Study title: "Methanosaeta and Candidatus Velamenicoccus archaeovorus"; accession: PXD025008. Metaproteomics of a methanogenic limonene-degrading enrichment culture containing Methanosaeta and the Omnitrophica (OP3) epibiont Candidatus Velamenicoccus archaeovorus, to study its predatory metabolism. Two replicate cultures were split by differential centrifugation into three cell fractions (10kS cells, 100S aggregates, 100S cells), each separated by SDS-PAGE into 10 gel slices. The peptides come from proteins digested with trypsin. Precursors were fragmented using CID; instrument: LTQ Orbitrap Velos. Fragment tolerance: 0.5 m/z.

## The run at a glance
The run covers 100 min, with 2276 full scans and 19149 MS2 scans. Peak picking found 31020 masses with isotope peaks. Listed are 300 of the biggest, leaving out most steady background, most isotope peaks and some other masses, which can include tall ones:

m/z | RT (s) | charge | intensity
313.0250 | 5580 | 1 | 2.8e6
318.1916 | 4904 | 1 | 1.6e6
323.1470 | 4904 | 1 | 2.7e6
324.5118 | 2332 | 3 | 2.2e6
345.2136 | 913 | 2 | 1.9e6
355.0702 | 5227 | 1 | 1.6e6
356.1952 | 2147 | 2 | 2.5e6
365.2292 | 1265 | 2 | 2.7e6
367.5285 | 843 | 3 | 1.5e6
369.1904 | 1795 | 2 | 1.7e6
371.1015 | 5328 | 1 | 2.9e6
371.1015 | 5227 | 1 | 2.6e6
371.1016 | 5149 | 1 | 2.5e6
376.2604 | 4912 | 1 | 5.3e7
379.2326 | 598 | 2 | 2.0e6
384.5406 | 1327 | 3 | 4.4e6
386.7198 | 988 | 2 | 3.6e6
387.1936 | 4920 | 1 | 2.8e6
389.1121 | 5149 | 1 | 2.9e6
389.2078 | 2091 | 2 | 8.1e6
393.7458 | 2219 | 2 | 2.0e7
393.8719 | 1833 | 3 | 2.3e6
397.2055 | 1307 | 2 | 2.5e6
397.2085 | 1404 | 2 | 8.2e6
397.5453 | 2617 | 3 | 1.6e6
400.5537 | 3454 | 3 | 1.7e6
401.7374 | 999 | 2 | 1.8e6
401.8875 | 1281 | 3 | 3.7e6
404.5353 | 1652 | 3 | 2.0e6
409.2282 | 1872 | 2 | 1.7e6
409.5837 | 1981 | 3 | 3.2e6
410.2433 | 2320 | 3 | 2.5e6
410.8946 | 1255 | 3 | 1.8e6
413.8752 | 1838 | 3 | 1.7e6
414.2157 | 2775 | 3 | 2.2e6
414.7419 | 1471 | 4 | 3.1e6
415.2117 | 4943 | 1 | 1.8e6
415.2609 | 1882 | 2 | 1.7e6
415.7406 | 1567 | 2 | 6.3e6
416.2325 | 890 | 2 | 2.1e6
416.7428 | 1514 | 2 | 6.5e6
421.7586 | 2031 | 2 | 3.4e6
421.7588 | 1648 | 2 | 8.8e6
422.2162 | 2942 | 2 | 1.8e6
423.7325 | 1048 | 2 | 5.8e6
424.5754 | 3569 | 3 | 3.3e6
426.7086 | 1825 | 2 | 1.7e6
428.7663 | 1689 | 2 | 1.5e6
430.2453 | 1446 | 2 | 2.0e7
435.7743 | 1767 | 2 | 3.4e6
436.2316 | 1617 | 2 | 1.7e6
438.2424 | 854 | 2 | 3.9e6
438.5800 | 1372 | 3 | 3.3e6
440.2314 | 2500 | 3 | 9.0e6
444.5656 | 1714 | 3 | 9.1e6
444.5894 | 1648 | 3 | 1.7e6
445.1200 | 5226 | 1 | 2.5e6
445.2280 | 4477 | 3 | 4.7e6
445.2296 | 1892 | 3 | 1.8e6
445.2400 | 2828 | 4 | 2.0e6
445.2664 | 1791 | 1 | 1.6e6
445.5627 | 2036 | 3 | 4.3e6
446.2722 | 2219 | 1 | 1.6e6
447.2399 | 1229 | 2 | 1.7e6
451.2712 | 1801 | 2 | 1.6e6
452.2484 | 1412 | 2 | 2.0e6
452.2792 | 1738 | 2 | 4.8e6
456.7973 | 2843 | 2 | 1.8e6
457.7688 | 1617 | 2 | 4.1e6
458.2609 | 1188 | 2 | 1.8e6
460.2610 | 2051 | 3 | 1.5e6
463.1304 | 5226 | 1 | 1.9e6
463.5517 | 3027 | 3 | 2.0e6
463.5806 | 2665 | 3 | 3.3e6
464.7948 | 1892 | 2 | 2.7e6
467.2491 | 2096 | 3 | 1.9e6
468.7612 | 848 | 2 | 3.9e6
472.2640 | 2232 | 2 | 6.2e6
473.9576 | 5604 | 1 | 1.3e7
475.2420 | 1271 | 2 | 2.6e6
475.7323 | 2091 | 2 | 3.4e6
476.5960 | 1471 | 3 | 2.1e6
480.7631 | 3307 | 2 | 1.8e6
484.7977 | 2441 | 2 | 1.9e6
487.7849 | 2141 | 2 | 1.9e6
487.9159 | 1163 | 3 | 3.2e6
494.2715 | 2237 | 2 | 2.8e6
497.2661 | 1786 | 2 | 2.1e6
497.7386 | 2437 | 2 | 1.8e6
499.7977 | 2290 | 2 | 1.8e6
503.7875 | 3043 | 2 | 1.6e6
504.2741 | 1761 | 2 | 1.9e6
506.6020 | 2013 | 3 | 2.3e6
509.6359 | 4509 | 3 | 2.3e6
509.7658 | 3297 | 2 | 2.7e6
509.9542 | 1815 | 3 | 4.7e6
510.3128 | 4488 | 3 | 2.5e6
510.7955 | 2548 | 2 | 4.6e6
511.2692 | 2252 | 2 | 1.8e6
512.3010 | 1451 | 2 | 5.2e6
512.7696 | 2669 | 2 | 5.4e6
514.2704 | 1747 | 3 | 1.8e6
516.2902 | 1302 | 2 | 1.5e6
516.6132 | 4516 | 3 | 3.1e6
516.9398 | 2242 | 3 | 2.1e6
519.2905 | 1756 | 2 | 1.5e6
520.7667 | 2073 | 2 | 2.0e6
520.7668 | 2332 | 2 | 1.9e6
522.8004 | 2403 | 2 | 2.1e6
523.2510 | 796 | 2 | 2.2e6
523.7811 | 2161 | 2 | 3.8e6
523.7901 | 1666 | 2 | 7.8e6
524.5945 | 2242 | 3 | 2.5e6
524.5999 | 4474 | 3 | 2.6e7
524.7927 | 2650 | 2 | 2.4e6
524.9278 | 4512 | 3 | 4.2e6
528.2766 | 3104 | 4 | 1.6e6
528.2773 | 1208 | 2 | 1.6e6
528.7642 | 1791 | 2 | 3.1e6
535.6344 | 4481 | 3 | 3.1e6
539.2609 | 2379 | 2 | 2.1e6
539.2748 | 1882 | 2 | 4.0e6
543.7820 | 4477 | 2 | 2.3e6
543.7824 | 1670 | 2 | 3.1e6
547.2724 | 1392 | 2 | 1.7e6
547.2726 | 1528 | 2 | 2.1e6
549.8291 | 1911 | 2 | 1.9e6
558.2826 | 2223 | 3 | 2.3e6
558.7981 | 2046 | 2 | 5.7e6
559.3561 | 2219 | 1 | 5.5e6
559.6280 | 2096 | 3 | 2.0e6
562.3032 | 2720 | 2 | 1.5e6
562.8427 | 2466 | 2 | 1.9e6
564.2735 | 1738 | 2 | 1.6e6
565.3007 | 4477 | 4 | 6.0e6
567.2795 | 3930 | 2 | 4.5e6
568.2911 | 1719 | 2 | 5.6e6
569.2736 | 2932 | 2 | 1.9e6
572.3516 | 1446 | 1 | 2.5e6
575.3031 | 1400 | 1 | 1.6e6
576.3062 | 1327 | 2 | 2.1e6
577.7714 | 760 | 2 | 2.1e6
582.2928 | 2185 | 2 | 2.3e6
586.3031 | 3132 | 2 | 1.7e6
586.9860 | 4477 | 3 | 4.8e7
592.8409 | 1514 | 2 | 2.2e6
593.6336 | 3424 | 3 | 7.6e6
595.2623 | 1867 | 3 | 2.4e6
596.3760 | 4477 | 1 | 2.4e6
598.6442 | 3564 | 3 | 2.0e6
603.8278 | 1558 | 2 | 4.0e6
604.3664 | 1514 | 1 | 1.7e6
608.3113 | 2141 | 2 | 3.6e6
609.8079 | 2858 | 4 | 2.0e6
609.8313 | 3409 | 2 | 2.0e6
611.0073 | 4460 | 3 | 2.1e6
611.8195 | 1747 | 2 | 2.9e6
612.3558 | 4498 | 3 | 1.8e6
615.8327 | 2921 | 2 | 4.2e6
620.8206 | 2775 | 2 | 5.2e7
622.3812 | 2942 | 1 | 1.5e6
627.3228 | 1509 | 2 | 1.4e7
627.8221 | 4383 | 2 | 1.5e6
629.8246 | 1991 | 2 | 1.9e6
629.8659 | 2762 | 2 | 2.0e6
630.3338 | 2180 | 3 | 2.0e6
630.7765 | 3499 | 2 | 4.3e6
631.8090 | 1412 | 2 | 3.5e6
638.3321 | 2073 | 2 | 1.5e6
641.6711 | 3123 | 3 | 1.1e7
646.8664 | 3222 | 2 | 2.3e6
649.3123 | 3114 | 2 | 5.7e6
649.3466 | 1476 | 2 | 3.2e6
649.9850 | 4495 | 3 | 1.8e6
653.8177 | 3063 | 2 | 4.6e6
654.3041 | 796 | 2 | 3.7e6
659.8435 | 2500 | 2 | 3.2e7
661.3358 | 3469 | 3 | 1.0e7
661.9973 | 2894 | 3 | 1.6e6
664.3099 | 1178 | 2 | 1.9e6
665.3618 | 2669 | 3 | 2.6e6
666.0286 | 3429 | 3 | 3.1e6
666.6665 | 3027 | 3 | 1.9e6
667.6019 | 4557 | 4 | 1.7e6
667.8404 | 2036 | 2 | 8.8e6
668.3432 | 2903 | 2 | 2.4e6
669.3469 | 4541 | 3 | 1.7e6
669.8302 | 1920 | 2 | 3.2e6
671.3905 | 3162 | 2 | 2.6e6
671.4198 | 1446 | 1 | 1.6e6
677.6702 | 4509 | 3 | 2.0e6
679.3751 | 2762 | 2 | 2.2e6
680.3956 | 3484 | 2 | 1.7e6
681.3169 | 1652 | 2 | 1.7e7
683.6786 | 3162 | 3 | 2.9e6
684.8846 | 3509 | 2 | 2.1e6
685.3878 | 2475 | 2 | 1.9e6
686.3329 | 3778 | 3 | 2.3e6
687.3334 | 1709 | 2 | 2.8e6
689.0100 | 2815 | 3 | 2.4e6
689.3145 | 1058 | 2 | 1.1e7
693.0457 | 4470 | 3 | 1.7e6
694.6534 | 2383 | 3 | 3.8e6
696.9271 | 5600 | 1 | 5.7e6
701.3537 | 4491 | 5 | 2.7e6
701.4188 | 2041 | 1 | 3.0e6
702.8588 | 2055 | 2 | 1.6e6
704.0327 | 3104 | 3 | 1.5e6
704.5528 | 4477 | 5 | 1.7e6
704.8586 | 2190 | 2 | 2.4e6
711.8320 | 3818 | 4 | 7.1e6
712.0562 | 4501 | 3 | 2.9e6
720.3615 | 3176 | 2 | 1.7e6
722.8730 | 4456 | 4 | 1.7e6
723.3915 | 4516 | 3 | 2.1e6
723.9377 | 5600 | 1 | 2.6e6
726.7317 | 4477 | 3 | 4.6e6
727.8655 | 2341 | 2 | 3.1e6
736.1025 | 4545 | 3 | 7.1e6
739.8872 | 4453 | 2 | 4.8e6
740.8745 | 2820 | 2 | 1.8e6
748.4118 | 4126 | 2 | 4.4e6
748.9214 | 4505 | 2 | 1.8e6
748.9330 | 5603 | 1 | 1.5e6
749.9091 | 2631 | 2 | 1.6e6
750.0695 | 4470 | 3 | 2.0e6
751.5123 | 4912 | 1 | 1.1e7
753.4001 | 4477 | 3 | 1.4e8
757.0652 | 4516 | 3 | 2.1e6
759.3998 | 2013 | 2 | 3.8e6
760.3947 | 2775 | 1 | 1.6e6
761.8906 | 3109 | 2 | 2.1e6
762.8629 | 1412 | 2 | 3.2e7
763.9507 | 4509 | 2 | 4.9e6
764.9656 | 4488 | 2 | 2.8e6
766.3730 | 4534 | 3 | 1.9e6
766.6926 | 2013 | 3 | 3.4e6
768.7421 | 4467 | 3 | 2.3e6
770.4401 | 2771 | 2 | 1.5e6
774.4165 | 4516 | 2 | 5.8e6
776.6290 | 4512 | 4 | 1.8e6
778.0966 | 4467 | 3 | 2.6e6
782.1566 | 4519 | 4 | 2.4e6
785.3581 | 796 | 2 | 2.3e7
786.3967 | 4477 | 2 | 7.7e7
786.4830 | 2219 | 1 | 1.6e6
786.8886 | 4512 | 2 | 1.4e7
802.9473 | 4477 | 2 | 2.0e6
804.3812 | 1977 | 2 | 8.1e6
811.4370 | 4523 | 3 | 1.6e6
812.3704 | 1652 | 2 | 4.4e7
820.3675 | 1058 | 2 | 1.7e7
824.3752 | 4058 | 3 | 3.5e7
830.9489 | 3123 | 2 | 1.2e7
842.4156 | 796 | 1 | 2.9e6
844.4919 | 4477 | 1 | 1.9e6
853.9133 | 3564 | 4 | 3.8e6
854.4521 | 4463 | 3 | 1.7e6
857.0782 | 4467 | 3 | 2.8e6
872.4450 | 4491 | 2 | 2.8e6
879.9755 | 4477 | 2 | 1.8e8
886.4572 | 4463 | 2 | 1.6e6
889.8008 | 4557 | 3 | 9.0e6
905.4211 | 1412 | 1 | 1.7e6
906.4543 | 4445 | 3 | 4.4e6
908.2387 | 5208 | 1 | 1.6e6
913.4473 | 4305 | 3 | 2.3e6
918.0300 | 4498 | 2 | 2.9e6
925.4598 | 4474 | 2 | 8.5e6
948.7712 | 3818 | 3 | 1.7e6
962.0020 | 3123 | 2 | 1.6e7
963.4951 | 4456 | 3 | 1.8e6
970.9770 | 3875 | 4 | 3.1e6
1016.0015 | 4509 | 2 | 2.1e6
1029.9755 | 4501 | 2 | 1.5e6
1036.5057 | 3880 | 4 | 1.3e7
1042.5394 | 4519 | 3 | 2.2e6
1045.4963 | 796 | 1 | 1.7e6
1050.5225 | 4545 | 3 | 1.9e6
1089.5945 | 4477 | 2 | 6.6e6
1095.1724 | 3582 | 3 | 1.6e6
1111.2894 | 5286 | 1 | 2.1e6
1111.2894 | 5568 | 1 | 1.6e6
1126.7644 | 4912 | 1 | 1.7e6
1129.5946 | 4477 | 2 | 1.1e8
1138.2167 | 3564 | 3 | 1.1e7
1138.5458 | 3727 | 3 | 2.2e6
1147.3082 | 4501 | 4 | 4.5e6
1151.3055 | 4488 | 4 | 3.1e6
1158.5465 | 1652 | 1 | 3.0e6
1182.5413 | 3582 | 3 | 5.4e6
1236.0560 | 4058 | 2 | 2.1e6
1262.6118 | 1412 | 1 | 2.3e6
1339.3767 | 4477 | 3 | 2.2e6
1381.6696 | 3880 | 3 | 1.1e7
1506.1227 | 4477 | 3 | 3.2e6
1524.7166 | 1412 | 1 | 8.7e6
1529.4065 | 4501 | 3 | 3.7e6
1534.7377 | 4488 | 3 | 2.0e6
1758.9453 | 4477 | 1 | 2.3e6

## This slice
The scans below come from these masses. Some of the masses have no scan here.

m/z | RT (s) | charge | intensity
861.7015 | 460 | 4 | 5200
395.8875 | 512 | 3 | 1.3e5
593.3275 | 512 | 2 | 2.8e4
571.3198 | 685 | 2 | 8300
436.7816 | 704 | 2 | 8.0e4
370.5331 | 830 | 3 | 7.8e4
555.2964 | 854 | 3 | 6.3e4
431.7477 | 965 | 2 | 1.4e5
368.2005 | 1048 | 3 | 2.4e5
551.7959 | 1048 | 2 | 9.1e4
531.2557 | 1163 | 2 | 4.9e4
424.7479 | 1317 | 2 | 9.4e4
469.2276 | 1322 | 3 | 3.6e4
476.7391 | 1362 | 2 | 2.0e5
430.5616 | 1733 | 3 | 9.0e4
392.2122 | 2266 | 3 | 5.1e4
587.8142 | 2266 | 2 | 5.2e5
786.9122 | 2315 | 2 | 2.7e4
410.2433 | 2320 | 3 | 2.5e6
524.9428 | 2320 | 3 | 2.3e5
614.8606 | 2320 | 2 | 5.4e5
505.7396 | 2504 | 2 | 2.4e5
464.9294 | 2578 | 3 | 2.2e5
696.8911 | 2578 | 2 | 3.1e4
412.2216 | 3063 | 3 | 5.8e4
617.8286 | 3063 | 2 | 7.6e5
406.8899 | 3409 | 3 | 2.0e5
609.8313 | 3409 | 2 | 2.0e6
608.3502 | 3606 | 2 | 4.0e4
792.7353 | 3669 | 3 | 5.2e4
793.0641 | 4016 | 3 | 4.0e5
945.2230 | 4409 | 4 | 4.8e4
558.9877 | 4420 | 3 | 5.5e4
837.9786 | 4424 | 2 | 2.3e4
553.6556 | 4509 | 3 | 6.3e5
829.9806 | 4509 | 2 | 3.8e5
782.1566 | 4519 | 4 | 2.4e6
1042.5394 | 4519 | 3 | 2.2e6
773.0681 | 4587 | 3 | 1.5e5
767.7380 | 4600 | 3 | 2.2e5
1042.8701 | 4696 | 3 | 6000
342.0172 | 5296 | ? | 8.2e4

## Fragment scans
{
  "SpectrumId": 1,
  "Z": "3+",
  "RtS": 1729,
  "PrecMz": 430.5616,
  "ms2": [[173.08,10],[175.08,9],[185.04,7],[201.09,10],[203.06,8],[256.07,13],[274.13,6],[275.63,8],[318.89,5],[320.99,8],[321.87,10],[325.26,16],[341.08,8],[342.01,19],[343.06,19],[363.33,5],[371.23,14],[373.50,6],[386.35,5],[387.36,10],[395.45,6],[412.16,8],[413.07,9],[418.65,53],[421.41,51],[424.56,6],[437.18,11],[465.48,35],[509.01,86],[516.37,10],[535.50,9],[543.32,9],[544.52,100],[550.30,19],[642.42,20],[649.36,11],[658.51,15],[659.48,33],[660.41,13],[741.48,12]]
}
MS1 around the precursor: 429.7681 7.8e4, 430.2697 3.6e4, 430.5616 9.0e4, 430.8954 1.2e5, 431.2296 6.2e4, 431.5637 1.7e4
Peak identities: 544.52: y10++; 509.01: y9++ or b10++; 465.48: y8++; 437.18: y7++; 516.37: y4; 387.36: y3; 535.50: y10-H2O++; 175.08: y1 or a2; 203.06: b2; 185.04: b2-H2O; 363.33: y10+++
Likeliest peptide: DSASGDKIELVR (0.99)

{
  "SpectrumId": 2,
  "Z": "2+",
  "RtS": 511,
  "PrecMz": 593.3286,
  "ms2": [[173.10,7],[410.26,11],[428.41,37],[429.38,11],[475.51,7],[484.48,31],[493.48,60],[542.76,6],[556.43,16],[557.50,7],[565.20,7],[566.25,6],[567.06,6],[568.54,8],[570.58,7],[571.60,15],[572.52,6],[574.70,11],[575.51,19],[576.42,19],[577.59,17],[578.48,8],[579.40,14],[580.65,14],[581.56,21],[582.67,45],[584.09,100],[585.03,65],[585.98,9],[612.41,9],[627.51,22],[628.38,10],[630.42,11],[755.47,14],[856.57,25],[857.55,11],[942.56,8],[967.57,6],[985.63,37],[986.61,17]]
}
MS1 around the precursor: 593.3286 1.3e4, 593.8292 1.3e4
Peak identities: 584.09: precursor-H2O++; 493.48: y9++; 428.41: y4; 985.63: y9; 484.48: y9-H2O++; 856.57: y8; 627.51: y6; 986.61: y9 iso1; 556.43: y5; 755.47: y7; 429.38: y4 iso1; 630.42: b6; 857.55: y8 iso1; 410.26: y4-H2O; 628.38: y6 iso1; 612.41: b6-H2O; 942.56: b9; 173.10: a2; 557.50: y5 iso1; 967.57: y9-H2O; 542.76: y10++
Likeliest peptide: TVETQAKPSPK (0.99)

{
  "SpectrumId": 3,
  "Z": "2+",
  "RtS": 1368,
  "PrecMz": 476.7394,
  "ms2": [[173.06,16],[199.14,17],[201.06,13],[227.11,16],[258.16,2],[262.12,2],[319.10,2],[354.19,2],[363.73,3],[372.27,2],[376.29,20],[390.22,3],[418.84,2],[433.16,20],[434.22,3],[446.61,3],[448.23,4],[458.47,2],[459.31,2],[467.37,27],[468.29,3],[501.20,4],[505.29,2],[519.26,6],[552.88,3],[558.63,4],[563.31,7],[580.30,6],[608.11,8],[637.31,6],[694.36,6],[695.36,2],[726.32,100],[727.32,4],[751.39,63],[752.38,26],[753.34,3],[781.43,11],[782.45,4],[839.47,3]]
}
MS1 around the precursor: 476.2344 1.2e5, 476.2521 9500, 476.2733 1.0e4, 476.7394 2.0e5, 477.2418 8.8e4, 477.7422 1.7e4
Peak identities: 726.32: y6; 199.14: a2; 227.11: b2; 563.31: y5; 727.32: y6 iso1; 448.23: y4; 363.73: y6++; 390.22: b3; 839.47: y7; 372.27: b3-H2O; 505.29: b4
Likeliest peptide: IIYDSEGR (0.95)

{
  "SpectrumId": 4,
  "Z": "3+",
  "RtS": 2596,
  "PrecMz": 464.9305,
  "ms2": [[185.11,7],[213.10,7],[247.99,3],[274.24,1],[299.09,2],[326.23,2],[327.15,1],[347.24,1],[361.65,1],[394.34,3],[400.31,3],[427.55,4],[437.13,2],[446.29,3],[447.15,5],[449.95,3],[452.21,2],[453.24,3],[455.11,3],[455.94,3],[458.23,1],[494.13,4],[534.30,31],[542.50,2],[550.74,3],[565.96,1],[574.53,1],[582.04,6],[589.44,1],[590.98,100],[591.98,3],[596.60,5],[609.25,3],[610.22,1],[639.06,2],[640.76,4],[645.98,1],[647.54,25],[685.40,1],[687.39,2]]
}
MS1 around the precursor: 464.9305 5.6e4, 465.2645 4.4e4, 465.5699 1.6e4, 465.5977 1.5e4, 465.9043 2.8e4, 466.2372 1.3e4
Peak identities: 590.98: y10++; 647.54: y11++; 213.10: b2; 185.11: a2; 494.13: y4; 609.25: y5; 455.11: b4; 610.22: y5 iso1
Likeliest peptide: VLNKTDLDFISK (0.99)

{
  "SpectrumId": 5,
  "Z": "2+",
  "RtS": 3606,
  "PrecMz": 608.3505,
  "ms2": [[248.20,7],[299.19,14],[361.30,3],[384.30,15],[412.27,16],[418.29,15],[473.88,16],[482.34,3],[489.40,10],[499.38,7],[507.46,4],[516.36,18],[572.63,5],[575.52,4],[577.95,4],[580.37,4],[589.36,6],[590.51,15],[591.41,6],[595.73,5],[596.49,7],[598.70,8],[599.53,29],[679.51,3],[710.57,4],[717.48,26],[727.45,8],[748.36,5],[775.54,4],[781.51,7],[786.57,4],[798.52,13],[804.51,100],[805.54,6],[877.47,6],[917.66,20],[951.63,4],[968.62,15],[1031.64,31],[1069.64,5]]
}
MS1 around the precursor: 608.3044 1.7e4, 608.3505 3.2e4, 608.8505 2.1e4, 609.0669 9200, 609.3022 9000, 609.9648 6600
Peak identities: 804.51: y8; 1031.64: y10; 599.53: precursor-H2O++; 717.48: y7; 917.66: y9; 516.36: y10++; 412.27: b4; 418.29: y4; 384.30: a4; 968.62: b10; 299.19: b3; 798.52: b8; 489.40: y5; 727.45: b7; 248.20: y2; 596.49: b6-H2O; 499.38: b5; 781.51: b8-NH3; 805.54: y8 iso1; 1069.64: b11; 786.57: y8-H2O; 710.57: b7-NH3; 951.63: b10-NH3; 482.34: b5-NH3; 361.30: y3
Likeliest peptide: ALNISDLAGLTK (0.99)

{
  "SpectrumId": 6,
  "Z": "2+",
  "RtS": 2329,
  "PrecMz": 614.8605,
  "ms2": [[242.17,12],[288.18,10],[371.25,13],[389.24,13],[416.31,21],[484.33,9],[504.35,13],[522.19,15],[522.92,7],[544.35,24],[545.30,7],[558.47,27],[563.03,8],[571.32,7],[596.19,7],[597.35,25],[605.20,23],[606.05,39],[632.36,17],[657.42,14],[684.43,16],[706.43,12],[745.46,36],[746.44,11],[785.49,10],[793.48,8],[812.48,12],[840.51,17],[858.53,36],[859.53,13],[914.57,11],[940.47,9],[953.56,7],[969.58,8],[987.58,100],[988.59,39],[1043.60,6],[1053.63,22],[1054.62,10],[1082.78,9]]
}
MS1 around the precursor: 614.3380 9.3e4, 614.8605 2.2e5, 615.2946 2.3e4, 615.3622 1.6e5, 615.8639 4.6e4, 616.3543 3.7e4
Peak identities: 987.58: y8; 606.05: precursor-H2O++; 988.59: y8 iso1; 745.46: y6; 858.53: y7; 558.47: y9++; 597.35: b5; 840.51: b7; 632.36: y5; 371.25: b3; 504.35: y4; 389.24: y3; 859.53: y7 iso1; 242.17: b2; 812.48: a7; 746.44: y6 iso1; 1082.78: b9; 484.33: b4; 969.58: y8-H2O; 953.56: b8
Likeliest peptide: LKEILQDIEK (0.99)

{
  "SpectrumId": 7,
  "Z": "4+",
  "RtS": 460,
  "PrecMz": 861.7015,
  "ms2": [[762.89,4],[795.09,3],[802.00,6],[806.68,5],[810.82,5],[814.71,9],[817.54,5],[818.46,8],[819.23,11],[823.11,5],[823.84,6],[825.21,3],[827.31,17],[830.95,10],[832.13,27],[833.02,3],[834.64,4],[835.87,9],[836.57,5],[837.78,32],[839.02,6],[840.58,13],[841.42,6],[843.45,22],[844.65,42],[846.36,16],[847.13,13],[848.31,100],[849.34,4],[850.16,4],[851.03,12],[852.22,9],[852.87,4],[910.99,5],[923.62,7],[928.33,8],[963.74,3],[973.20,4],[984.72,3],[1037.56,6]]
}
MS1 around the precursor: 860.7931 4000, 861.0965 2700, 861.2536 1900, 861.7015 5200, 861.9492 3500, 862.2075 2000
Peak identities: no assignments
Likeliest peptide: unknown

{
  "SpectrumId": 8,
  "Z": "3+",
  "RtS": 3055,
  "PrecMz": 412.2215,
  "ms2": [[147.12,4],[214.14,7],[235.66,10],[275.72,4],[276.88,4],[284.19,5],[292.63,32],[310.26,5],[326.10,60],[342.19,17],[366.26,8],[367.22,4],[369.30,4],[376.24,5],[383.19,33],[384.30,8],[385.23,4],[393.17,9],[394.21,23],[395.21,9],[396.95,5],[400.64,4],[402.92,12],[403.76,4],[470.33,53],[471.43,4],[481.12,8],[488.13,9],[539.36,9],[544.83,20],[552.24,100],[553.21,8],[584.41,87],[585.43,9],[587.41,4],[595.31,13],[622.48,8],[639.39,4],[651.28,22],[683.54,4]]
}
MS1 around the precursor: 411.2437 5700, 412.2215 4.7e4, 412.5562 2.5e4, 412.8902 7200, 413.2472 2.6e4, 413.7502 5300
Peak identities: 552.24: b5; 584.41: y5; 326.10: b6++; 470.33: y4; 383.19: b7++; 292.63: y5++; 651.28: b6; 342.19: y6++; 235.66: y4++; 488.13: b9++; 585.43: y5 iso1; 553.21: b5 iso1; 481.12: b4; 471.43: y4 iso1; 683.54: y6; 147.12: y1
Likeliest peptide: M[+15.9949]DAFAVNPLIK (0.99)

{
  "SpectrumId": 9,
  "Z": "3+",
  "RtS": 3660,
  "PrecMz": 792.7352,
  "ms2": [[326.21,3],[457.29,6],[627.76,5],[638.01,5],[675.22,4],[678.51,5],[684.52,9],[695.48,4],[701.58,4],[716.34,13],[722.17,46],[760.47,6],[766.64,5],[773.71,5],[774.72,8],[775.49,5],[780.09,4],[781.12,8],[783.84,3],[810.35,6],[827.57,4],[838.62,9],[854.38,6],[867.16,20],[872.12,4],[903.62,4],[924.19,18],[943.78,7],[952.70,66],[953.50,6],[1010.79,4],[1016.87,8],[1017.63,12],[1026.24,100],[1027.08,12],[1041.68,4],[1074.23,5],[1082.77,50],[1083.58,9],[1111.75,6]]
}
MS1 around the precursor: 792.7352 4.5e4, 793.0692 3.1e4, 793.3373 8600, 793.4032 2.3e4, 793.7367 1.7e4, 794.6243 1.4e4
Peak identities: 1026.24: y20++; 952.70: y19++; 1082.77: y21++; 722.17: y21+++; 867.16: y17++; 924.19: y18++; 716.34: y21-H2O+++ or y21-NH3+++; 684.52: y20+++ or b7-NH3; 838.62: y16++; 457.29: y4-NH3; 638.01: y11++; 766.64: y14++; 701.58: b7; 695.48: y12++; 1041.68: y9-H2O; 326.21: b3
Likeliest peptide: VLIFGNGGSAADSQHFATELVSR (0.99)

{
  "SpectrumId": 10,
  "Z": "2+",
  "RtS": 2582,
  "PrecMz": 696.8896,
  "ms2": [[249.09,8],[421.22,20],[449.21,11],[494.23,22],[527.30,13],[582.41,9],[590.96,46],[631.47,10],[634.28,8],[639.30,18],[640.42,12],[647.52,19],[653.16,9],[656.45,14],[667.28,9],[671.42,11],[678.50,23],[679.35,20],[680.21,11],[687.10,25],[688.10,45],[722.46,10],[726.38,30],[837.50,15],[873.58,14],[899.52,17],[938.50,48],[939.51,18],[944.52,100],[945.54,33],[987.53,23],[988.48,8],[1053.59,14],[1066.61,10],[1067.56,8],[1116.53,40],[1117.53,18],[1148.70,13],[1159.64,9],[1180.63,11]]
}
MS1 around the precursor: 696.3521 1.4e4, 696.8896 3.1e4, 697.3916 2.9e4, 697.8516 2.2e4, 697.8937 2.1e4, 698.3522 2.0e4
Same neutral mass as scan 4, at another charge and at about the same time. The peaks in common include scan 4's y4, y10++ and y11++.
Peak identities: 938.50: y8; 590.96: y10++; 688.10: precursor-H2O++; 494.23: y4; 647.52: y11++; 939.51: y8 iso1; 899.52: b8; 837.50: y7; 671.42: b6; 1180.63: y10; 722.46: y6; 1066.61: y9; 1159.64: b10; 1067.56: y9 iso1
Likeliest peptide: VLNKTDLDFISK (0.99)

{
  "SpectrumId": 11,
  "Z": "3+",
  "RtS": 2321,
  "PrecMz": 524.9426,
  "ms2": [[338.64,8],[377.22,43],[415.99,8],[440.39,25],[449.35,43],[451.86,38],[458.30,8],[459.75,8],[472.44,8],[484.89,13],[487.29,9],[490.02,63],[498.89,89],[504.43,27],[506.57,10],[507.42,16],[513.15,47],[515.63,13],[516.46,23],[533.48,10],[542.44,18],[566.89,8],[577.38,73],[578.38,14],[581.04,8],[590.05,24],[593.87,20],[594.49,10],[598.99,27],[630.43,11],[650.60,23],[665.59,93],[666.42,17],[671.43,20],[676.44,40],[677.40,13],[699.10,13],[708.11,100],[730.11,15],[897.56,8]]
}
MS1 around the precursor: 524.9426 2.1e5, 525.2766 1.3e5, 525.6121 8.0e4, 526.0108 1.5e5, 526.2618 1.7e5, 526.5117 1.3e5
Peak identities: 708.11: y12++; 498.89: b9++; 577.38: y5; 490.02: b9-H2O++; 377.22: y3; 449.35: b8++; 676.44: y6; 451.86: y8++; 598.99: b11++; 440.39: b8-H2O++; 590.05: b11-H2O++; 650.60: y11++; 593.87: y10++; 671.43: b6; 542.44: b10++; 578.38: y5 iso1; 699.10: y12-H2O++; 677.40: y6 iso1; 533.48: b10-H2O++; 897.56: b8; 338.64: y6++
Likeliest peptide: GTDLRQPEVSIAMR (0.99)

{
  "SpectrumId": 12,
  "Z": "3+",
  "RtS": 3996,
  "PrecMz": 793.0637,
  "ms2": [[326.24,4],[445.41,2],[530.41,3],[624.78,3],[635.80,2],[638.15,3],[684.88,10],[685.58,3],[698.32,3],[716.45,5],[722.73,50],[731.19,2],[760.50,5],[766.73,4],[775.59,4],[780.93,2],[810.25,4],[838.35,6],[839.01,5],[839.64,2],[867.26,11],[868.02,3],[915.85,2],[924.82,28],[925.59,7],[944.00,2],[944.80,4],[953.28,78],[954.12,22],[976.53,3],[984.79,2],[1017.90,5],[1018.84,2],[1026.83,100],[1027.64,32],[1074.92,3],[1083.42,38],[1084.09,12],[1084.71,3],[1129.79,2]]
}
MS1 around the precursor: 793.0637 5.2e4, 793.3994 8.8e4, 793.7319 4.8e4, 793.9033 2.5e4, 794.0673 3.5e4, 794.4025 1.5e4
Peak identities: 1026.83: y20++; 953.28: y19++; 722.73: y21+++; 1083.42: y21++; 924.82: y18++; 867.26: y17++; 684.88: y20+++; 838.35: y16++; 766.73: y14++; 775.59: y7; 326.24: b3; 638.15: y11++; 635.80: y19+++
Likeliest peptide: VLIFGN[+0.9840]GGSAADSQHFATELVSR (0.35); else VLIFGNGGSAADSQ[+0.9840]HFATELVSR (0.20); else anything else (0.45)

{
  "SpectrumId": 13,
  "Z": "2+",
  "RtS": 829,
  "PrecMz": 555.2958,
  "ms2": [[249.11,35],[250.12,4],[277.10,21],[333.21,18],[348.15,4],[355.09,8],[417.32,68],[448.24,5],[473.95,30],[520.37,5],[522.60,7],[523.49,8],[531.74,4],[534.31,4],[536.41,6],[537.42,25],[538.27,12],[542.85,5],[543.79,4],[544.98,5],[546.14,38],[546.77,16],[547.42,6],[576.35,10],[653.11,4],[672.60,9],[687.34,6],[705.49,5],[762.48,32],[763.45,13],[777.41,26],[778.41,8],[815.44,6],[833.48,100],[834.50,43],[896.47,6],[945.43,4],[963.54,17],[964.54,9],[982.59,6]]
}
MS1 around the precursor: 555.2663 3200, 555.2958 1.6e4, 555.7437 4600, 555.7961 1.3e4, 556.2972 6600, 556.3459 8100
Peak identities: 833.48: y8; 417.32: y8++; 834.50: y8 iso1; 546.14: precursor-H2O++; 249.11: a2; 762.48: y7; 473.95: y9++; 777.41: b7; 277.10: b2; 333.21: y3; 963.54: b9; 763.45: y7 iso1; 576.35: y5; 964.54: b9 iso1; 778.41: b7 iso1; 815.44: y8-H2O; 687.34: y6-H2O; 448.24: y4; 705.49: y6; 945.43: b9-H2O; 348.15: b3; 534.31: b5
Likeliest peptide: YLAGEKDSVK (0.99)

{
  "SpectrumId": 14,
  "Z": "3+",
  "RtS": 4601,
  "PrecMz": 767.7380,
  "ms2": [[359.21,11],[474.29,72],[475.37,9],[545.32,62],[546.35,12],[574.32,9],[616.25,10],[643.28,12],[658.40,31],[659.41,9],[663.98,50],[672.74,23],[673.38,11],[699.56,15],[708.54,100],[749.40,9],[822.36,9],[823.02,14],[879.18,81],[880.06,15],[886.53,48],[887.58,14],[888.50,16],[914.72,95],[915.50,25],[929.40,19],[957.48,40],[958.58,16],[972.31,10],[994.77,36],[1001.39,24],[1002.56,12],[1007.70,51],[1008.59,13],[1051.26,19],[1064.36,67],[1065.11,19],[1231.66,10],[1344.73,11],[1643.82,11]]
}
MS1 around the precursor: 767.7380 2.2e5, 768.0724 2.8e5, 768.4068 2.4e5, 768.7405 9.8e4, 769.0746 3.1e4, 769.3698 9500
Peak identities: 708.54: b13++; 914.72: b17++; 879.18: b16++; 474.29: y4; 1064.36: b20++; 545.32: y5; 1007.70: b19++; 663.98: b12-H2O++; 886.53: y8; 957.48: y9; 994.77: y18++; 658.40: y6; 1001.39: b9; 672.74: b12++; 929.40: y17++; 1051.26: y19++; 958.58: y9 iso1; 888.50: b8; 699.56: b13-H2O++; 887.58: y8 iso1; 1002.56: b9 iso1; 1643.82: b15; 359.21: y3; 1344.73: b12; 1231.66: b11; 972.31: b18++; 616.25: b11++; 659.41: y6 iso1; 475.37: y4 iso1; 574.32: b5; 822.36: b15++
Likeliest peptide: SLIMEDAQIETLALDIADALR (0.99)

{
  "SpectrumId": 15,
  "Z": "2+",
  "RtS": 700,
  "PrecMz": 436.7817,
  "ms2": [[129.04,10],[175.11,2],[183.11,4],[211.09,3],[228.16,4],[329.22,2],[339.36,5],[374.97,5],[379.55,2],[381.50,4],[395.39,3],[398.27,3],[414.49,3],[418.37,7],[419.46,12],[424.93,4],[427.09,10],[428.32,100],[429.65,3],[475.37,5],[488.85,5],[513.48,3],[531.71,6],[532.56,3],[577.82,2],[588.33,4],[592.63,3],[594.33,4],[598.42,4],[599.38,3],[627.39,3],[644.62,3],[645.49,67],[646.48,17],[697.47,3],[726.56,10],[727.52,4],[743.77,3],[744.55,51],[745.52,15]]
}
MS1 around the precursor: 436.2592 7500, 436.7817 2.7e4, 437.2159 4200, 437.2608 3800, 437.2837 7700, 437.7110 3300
Peak identities: 645.49: y6; 744.55: y7; 646.48: y6 iso1; 745.52: y7 iso1; 726.56: b7; 598.42: b6; 228.16: b2; 627.39: y6-H2O
Likeliest peptide: KVLSLGQK (0.80); else KVIANISK (0.10)

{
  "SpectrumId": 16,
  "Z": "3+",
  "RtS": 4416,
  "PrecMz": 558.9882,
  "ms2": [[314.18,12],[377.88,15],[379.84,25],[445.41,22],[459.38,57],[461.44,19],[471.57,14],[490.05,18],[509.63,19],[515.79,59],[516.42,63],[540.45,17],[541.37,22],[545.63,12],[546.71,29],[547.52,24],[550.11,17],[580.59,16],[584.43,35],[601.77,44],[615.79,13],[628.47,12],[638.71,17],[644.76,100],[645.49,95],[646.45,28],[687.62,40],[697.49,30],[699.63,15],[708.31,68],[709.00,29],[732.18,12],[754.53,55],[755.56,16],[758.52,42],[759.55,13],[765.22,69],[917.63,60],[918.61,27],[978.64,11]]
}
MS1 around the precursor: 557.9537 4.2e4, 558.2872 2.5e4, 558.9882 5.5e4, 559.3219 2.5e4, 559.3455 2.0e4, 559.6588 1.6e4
Peak identities: 645.49: y6; 765.22: b14++; 708.31: y13++ or b13++; 516.42: y5; 917.63: b8; 515.79: b9++; 459.38: b8++; 754.53: b7; 758.52: y7; 584.43: b5; 697.49: b6; 546.71: y10++; 646.45: y6 iso1; 918.61: b8 iso1; 379.84: y7++; 445.41: y4; 461.44: y8++; 490.05: y9++; 755.56: b7 iso1; 580.59: b10++; 377.88: b7++; 615.79: b11++; 759.55: y7 iso1; 628.47: y6-NH3; 978.64: y9
Likeliest peptide: LM[+15.9949]PIIIGYLEANAIK (0.99)

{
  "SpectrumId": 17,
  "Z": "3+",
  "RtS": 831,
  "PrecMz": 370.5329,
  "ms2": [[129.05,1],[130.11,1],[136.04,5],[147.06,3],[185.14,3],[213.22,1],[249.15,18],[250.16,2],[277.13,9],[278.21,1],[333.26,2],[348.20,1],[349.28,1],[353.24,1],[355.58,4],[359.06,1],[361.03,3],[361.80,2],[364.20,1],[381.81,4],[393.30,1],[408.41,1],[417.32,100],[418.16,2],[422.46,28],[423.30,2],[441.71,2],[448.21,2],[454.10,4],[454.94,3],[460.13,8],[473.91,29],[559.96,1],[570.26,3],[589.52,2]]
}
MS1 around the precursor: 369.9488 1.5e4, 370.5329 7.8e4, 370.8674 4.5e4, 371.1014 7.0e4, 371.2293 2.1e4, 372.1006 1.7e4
Same neutral mass as scan 13, at another charge and at about the same time. Shared peaks include scan 13's b2, y4, y8++ and y9++.
Peak identities: 417.32: y8++; 473.91: y9++; 249.15: a2; 277.13: b2; 381.81: y7++; 147.06: y1; 448.21: y4
Likeliest peptide: YLAGEKDSVK (0.99)

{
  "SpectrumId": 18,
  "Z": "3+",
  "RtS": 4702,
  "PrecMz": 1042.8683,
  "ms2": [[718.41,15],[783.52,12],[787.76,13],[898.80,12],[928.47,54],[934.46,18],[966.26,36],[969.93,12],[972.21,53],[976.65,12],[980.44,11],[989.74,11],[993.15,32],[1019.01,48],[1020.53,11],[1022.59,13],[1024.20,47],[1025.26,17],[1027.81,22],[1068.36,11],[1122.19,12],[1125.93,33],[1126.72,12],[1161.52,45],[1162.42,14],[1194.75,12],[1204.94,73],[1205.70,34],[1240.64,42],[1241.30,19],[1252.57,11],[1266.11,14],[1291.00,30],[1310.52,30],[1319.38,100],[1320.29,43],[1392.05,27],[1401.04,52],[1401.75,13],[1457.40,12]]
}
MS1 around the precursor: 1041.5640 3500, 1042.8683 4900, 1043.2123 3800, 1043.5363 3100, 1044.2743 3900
Peak identities: 1204.94: y21++; 972.21: y26+++; 1401.04: y25++; 1019.01: y17++; 1161.52: y20++; 1240.64: y22++; 1125.93: y19++; 993.15: b19-H2O++; 1291.00: y23++; 934.46: y25+++; 718.41: b7 or b14++; 1252.57: b23-H2O++; 1068.36: y18++
Likeliest peptide: VLLYGTASADVTQ[+0.9840]DIIDLLNNQYKQDSK (0.45); else VLLYGTASADVTQDIIDLLN[+0.9840]NQYKQDSK (0.15); else VLLYGTASADVTQDIIDLLNN[+0.9840]QYKQDSK (0.15); else anything else (0.25)

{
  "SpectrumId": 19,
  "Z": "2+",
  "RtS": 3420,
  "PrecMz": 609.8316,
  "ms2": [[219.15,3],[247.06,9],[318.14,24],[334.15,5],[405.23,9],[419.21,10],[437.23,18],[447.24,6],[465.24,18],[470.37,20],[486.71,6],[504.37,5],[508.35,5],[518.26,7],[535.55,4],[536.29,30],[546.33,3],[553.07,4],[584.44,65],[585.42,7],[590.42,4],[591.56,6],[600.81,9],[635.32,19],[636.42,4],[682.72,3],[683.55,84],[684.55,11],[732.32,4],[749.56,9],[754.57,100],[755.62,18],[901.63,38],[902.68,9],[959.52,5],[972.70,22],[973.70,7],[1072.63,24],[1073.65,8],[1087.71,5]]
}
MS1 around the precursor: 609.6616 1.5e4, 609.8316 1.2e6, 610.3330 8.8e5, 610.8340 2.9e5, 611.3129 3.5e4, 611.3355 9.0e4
Against scan 8, this peptide measures about 15.99 Da lighter. Shared peaks include scan 8's y4, y5 and y6. Shifted by that mass: scan 8's b4 to 465.24, b5 to 536.29, b6 to 635.32.
Peak identities: 754.57: y7; 683.55: y6; 584.44: y5; 901.63: y8; 536.29: b5; 1072.63: b10; 318.14: b3; 972.70: y9; 470.37: y4; 635.32: b6; 755.62: y7 iso1; 465.24: b4; 437.23: a4; 684.55: y6 iso1; 247.06: b2; 902.68: y8 iso1; 600.81: precursor-H2O++; 749.56: b7; 1073.65: b10 iso1; 585.42: y5 iso1; 518.26: b5-H2O; 973.70: y9 iso1; 447.24: b4-H2O; 1087.71: y10; 508.35: a5; 959.52: b9; 732.32: b7-NH3; 535.55: y10-H2O++; 636.42: b6 iso1; 219.15: a2
Likeliest peptide: MDAFAVNPLIK (0.99)

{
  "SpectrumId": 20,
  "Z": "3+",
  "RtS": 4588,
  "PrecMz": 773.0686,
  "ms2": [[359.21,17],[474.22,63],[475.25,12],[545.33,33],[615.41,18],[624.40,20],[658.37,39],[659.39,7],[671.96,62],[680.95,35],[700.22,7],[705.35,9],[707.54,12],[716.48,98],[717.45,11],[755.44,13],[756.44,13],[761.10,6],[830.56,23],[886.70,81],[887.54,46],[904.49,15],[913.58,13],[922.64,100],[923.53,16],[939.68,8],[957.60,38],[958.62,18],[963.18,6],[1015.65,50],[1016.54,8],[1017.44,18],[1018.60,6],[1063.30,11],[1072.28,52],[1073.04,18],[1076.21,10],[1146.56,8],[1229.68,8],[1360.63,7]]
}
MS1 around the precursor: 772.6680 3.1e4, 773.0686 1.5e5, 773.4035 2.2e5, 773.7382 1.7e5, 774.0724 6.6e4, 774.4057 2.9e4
Against scan 14, the neutral mass is about 15.99 Da heavier. Recurring here: scan 14's y3, y4, y5, y6 and y9. Shifted by that mass, divided by the ion's charge: scan 14's b8 to 904.49, b9 to 1017.44, b11++ to 624.40, b12 to 1360.63, b12++ to 680.95.
Peak identities: 922.64: b17++; 716.48: b13++; 886.70: y8 or b16++; 474.22: y4; 671.96: b12-H2O++; 1072.28: b20++; 1015.65: b19++; 658.37: y6; 957.60: y9; 680.95: b12++; 545.33: y5; 830.56: b15++; 624.40: b11++; 615.41: b11-H2O++; 958.62: y9 iso1; 1017.44: b9; 359.21: y3; 904.49: b8; 756.44: y7-NH3; 755.44: y7-H2O; 913.58: b17-H2O++; 707.54: y13++ or b13-H2O++; 475.25: y4 iso1; 1063.30: b20-H2O++; 705.35: b6; 1146.56: b10; 939.68: y9-H2O; 1229.68: b11-H2O; 1360.63: b12; 659.39: y6 iso1; 1018.60: b9 iso1
Likeliest peptide: SLIM[+15.9949]EDAQIETLALDIADALR (0.99)

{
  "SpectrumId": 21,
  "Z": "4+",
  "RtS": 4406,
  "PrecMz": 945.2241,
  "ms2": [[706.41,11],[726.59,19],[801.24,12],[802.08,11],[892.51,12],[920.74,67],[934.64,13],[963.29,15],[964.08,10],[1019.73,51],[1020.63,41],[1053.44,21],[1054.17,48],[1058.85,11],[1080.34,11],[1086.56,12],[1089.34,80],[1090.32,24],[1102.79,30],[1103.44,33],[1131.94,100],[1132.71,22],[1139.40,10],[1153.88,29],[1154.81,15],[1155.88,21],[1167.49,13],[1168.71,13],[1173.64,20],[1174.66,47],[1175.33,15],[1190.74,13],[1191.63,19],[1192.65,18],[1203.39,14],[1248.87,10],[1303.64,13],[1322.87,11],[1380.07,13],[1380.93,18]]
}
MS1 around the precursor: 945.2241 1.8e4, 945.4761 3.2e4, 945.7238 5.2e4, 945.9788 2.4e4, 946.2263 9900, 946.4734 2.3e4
Peak identities: 1131.94: y33+++; 1089.34: y21++; 920.74: y27+++; 1019.73: b11 or y30+++; 1174.66: y35+++; 1102.79: y32+++; 1153.88: y22++; 726.59: y21+++; 963.29: y28+++ or b30+++; 1203.39: y23++; 1380.07: b28++ or y27++; 934.64: y18++; 892.51: y8; 1058.85: b33+++; 706.41: y6; 1139.40: b35+++; 1248.87: b26++
Likeliest peptide: AGEGASFTGLKPAGEVEPIVAEADKAFDAGSVTELTDK (0.90)

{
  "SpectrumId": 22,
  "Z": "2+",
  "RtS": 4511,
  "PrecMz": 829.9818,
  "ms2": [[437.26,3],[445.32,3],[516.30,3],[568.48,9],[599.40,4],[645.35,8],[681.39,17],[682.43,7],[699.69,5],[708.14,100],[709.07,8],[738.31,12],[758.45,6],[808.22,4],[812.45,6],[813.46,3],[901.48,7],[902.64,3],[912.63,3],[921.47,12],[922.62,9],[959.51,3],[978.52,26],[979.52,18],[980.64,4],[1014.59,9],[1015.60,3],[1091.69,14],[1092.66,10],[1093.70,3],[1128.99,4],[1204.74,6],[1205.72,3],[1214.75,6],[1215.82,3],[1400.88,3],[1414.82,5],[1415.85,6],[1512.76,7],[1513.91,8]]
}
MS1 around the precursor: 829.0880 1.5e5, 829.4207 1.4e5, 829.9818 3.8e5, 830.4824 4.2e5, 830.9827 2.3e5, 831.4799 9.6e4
Relative to scan 16, this peptide measures about 15.99 Da lighter. The peaks in common include that scan's y4, y5, y6, y7 and y9. Shifted by that mass: scan 16's b5 to 568.48, b6 to 681.39, b7 to 738.31, b8 to 901.48.
Peak identities: 708.14: y13++; 978.52: y9; 979.52: y9 iso1; 681.39: b6; 1091.69: y10; 738.31: b7; 921.47: y8; 1092.66: y10 iso1; 568.48: b5; 1014.59: b9; 922.62: y8 iso1; 645.35: y6; 1513.91: b14 iso1; 1512.76: b14; 901.48: b8; 682.43: b6 iso1; 1204.74: y11; 1214.75: b11; 758.45: y7; 1415.85: y13 iso1; 1414.82: y13; 445.32: y4; 516.30: y5; 1205.72: y11 iso1; 1215.82: b11 iso1; 1015.60: b9 iso1; 902.64: b8 iso1; 437.26: b4-H2O
Likeliest peptide: LMPIIIGYLEANAIK (0.99)

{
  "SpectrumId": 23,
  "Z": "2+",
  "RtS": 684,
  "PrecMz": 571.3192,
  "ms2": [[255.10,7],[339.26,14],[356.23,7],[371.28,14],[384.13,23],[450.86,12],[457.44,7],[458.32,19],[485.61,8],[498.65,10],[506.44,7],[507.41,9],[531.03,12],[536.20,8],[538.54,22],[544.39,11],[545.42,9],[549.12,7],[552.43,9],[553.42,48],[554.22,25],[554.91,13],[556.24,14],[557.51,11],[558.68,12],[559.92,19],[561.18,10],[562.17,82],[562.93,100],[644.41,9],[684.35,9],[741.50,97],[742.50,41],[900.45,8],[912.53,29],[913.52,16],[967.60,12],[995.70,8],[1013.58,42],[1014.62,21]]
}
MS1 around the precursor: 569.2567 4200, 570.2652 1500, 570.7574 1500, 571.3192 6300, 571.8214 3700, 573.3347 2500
Peak identities: 741.50: y7; 562.17: precursor-H2O++; 1013.58: y10; 742.50: y7 iso1; 912.53: y9; 1014.62: y10 iso1; 458.32: y4; 913.52: y9 iso1; 371.28: y3; 967.60: b10; 557.51: y5; 507.41: y10++; 684.35: b7; 644.41: y6
Likeliest peptide: KTGNPSVSPVR (0.99)

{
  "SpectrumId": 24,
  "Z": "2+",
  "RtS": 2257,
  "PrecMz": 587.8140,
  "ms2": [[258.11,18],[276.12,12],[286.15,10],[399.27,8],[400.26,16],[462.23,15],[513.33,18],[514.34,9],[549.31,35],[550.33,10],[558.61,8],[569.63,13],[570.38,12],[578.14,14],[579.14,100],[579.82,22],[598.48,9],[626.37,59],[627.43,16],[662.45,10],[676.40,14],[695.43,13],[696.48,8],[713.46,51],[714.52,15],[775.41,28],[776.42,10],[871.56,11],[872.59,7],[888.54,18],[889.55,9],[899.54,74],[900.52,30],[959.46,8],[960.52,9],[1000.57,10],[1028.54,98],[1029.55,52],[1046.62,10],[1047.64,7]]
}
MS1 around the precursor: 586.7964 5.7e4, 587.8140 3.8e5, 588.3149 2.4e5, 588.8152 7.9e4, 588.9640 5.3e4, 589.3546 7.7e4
Peak identities: 579.14: precursor-H2O++; 1028.54: b8; 899.54: b7; 626.37: b5; 1029.55: b8 iso1; 713.46: b6; 549.31: y4; 900.52: b7 iso1; 775.41: y6; 258.11: y2-H2O; 513.33: b4; 400.26: b3; 627.43: b5 iso1; 714.52: b6 iso1; 462.23: y3; 695.43: b6-H2O; 276.12: y2; 662.45: y5; 1000.57: y8-H2O or a8; 776.42: y6 iso1; 550.33: y4 iso1
Likeliest peptide: RNELLSWEK (0.98)

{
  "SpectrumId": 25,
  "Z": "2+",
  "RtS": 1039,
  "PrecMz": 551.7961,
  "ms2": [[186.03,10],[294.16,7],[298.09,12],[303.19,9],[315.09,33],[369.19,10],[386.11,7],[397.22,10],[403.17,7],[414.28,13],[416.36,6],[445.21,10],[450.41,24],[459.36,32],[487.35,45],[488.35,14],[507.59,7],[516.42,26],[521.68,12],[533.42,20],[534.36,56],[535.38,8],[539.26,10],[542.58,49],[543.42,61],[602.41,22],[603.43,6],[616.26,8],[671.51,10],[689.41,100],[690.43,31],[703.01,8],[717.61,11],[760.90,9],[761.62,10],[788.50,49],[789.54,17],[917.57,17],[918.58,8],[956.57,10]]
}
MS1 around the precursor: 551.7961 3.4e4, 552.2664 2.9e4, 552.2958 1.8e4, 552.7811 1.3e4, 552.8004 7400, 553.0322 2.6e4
Peak identities: 689.41: y6; 542.58: precursor-H2O++; 788.50: y7; 487.35: y4; 315.09: b3; 459.36: y8++; 690.43: y6 iso1; 516.42: y9++; 450.41: y8-H2O++; 602.41: y5; 917.57: y8; 789.54: y7 iso1; 488.35: y4 iso1; 414.28: b4; 298.09: b3-NH3; 186.03: b2; 397.22: b4-NH3; 956.57: b9; 303.19: y2; 616.26: b6; 918.58: y8 iso1; 416.36: y3; 603.43: y5 iso1
Likeliest peptide: ANEVSDAIRK (0.99)

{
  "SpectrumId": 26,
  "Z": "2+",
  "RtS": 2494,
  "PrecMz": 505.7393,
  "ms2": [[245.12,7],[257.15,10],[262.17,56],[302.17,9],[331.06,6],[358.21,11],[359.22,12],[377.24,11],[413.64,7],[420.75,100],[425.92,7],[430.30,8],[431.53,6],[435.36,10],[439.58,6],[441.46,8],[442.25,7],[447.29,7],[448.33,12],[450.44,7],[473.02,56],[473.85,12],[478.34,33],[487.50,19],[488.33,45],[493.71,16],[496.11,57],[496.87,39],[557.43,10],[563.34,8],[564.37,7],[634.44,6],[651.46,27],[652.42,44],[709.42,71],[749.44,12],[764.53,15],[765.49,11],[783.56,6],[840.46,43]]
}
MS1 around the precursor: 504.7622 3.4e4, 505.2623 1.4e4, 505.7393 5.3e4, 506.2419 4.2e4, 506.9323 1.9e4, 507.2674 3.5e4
Peak identities: 420.75: y8++; 709.42: y7; 262.17: y2; 488.33: b5-H2O or y5-NH3; 652.42: y6; 840.46: y8; 448.33: y4; 749.44: b8; 359.22: b4; 377.24: y3; 302.17: b3; 563.34: b6; 430.30: y4-H2O; 245.12: y2-NH3
Likeliest peptide: GIMGFGADSR (0.99)

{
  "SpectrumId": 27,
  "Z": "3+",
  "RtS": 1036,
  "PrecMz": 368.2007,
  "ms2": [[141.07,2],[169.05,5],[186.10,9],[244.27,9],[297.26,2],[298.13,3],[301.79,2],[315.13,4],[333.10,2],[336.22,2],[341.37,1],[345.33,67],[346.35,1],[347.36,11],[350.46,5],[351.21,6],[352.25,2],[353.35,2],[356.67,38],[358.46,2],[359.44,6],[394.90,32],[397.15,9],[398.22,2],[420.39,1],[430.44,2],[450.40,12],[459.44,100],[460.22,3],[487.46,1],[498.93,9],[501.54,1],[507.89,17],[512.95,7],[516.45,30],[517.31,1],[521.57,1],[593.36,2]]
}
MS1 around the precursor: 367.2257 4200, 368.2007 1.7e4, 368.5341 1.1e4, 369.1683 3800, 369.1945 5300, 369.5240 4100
Same neutral mass as scan 25, in a different charge state and at about the same time. Recurring here: scan 25's b2, b3, y8++ and y9++.
Peak identities: 459.44: y8++; 345.33: y6++; 394.90: y7++; 516.45: y9++; 450.40: y8-H2O++; 397.15: b4-NH3; 244.27: y4++; 186.10: b2; 169.05: b2-NH3; 315.13: b3; 298.13: b3-NH3; 297.26: b3-H2O; 398.22: b4-NH3 iso1
Likeliest peptide: ANEVSDAIRK (0.99)

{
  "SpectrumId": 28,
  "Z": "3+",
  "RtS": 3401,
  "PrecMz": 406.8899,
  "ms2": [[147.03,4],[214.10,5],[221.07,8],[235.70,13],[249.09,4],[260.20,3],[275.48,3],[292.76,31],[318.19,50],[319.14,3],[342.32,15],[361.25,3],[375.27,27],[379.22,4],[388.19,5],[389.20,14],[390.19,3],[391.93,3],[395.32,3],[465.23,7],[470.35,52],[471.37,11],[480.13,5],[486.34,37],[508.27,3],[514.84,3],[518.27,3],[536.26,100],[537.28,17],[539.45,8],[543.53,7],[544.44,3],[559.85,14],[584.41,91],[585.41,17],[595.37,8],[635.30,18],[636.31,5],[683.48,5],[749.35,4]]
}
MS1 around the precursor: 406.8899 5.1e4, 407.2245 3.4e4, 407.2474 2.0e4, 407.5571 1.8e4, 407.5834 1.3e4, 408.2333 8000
Same neutral mass as scan 19, at another charge and at about the same time. Shared peaks include scan 19's b4, b5, b6, b7, y4, y5 and y6.
Peak identities: 536.26: b5; 584.41: y5; 470.35: y4; 318.19: b3 or b6++; 292.76: y5++; 375.27: b7++; 635.30: b6; 585.41: y5 iso1; 537.28: b5 iso1; 342.32: y6++; 235.70: y4++; 471.37: y4 iso1; 465.23: b4; 683.48: y6; 636.31: b6 iso1; 749.35: b7; 260.20: y2; 518.27: b5-H2O
Likeliest peptide: MDAFAVNPLIK (0.99)

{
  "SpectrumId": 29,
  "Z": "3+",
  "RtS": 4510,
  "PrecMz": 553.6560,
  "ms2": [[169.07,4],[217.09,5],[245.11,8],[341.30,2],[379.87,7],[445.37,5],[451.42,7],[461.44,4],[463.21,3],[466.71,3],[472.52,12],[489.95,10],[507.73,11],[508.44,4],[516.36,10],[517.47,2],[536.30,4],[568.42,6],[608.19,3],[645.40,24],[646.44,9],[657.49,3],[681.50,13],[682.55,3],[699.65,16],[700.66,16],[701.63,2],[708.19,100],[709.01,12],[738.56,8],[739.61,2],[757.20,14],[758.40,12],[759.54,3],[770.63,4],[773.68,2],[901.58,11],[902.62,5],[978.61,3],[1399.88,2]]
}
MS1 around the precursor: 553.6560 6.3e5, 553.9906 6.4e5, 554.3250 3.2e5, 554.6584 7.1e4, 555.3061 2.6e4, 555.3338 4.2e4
The same neutral mass as scan 22, in a different charge state and at about the same time. Shared peaks include scan 22's b6, b7, b8, y4, y5, y6, y9 and y13++.
Peak identities: 708.19: y13++; 645.40: y6; 757.20: b14++; 681.50: b6; 507.73: b9++; 901.58: b8; 516.36: y5; 489.95: y9++; 646.44: y6 iso1; 245.11: b2; 738.56: b7; 451.42: b8++; 379.87: y7++; 568.42: b5; 445.37: y4; 902.62: b8 iso1; 461.44: y8++; 682.55: b6 iso1; 978.61: y9; 608.19: b11++; 341.30: b6++; 1399.88: b13; 739.61: b7 iso1; 517.47: y5 iso1; 773.68: y14++
Likeliest peptide: LMPIIIGYLEANAIK (0.99)

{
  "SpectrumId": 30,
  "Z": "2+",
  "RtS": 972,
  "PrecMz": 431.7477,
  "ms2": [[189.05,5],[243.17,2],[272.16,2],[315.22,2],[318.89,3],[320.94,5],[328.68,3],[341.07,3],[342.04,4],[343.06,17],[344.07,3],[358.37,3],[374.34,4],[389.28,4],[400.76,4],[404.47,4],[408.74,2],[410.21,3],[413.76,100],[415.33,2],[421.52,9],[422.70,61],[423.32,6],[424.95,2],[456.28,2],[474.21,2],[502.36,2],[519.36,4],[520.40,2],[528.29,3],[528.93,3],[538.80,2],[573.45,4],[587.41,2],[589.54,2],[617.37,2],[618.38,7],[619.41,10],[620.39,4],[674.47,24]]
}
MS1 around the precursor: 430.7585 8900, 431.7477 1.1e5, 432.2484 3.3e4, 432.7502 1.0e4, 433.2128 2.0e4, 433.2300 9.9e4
Peak identities: 422.70: precursor-H2O++; 674.47: y6; 343.06: b4-H2O; 189.05: b2; 573.45: y5; 389.28: y3; 502.36: y4; 456.28: b5-H2O; 587.41: b6
Likeliest peptide: STTAIIEK (0.99)

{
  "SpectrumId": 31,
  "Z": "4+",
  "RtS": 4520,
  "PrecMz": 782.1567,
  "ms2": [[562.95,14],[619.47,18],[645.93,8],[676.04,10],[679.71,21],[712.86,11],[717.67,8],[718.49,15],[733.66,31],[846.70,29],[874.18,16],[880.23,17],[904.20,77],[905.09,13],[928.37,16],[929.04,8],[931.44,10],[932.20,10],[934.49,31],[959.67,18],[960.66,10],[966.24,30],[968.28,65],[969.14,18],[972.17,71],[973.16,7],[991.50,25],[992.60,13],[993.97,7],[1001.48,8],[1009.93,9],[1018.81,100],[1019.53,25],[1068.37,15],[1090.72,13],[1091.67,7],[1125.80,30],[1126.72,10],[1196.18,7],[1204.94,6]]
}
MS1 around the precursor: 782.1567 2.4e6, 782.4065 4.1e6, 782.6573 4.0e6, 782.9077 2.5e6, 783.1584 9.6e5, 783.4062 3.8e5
Peak identities: 1018.81: y17++; 904.20: y15++; 972.17: y26+++; 968.28: y16++; 733.66: y12++; 934.49: y25+++; 1125.80: y19++; 846.70: y14++; 991.50: b10; 679.71: y17+++; 619.47: y10++ or a6; 718.49: b7; 1068.37: y18++; 562.95: y9++; 992.60: b10 iso1; 1090.72: b11; 676.04: y11++; 645.93: y16+++; 1001.48: b19++; 1091.67: b11 iso1; 1204.94: y21++
Likeliest peptide: VLLYGTASADVTQDIIDLLNNQYKQDSK (0.99)

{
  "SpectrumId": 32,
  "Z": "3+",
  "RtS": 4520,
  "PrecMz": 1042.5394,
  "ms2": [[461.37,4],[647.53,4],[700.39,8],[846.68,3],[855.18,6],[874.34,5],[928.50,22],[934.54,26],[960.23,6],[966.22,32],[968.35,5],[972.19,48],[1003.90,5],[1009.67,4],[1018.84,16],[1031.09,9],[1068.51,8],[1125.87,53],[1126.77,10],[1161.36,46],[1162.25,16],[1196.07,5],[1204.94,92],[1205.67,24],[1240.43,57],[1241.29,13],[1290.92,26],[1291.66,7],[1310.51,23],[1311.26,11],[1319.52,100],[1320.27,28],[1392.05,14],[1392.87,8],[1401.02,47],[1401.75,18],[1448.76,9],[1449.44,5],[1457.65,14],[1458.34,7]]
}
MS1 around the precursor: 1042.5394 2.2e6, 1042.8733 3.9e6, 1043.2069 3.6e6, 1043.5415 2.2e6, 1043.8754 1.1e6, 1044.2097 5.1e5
Same neutral mass as scan 31, in a different charge state and at about the same time. Shared peaks include scan 31's y14++, y16++, y17++, y18++, y19++, y21++, y25+++ and y26+++.
Peak identities: 1319.52: y24++ or b13; 1204.94: y21++; 1240.43: y22++; 1125.87: y19++; 972.19: y26+++; 1401.02: y25++; 1161.36: y20++; 934.54: y25+++; 1290.92: y23++; 1310.51: y24-H2O++ or y24-NH3++; 928.50: y25-H2O+++ or y25-NH3+++; 1018.84: y17++; 1392.05: y25-H2O++ or y25-NH3++; 1457.65: y26++; 1068.51: y18++; 700.39: b7-H2O; 1291.66: a13; 968.35: y16++; 461.37: a4; 647.53: b6; 846.68: y14++
Likeliest peptide: VLLYGTASADVTQDIIDLLNNQYKQDSK (0.90)

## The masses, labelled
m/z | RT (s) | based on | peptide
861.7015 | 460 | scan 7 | unknown
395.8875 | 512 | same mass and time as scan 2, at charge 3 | TVETQAKPSPK
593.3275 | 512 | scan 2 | TVETQAKPSPK
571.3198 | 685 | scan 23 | KTGNPSVSPVR
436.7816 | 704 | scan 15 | KVLSLGQK (uncertain)
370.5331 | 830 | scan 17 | YLAGEKDSVK
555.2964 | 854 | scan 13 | YLAGEKDSVK
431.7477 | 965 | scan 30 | STTAIIEK
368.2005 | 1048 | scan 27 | ANEVSDAIRK
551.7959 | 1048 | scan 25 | ANEVSDAIRK
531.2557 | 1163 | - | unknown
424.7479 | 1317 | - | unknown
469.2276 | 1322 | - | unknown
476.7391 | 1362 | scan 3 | IIYDSEGR
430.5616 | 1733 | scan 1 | DSASGDKIELVR
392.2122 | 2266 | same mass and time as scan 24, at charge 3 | RNELLSWEK
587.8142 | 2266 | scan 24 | RNELLSWEK
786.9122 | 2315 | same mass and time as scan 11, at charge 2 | GTDLRQPEVSIAMR
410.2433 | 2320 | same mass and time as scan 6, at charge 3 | LKEILQDIEK
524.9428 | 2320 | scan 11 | GTDLRQPEVSIAMR
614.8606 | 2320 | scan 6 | LKEILQDIEK
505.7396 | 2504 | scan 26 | GIMGFGADSR
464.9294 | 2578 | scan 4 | VLNKTDLDFISK
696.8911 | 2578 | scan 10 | VLNKTDLDFISK
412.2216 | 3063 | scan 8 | M[+15.9949]DAFAVNPLIK
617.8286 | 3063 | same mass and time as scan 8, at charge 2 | M[+15.9949]DAFAVNPLIK
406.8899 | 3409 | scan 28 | MDAFAVNPLIK
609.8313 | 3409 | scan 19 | MDAFAVNPLIK
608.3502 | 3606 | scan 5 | ALNISDLAGLTK
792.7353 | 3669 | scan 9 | VLIFGNGGSAADSQHFATELVSR
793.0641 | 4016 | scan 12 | VLIFGN[+0.9840]GGSAADSQHFATELVSR (only a guess)
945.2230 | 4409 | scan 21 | AGEGASFTGLKPAGEVEPIVAEADKAFDAGSVTELTDK
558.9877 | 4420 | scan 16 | LM[+15.9949]PIIIGYLEANAIK
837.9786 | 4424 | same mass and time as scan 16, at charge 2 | LM[+15.9949]PIIIGYLEANAIK
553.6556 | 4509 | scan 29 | LMPIIIGYLEANAIK
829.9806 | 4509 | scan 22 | LMPIIIGYLEANAIK
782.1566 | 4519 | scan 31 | VLLYGTASADVTQDIIDLLNNQYKQDSK
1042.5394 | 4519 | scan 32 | VLLYGTASADVTQDIIDLLNNQYKQDSK
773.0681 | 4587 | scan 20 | SLIM[+15.9949]EDAQIETLALDIADALR
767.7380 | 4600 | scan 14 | SLIMEDAQIETLALDIADALR
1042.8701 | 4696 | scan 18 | VLLYGTASADVTQ[+0.9840]DIIDLLNNQYKQDSK (only a guess)
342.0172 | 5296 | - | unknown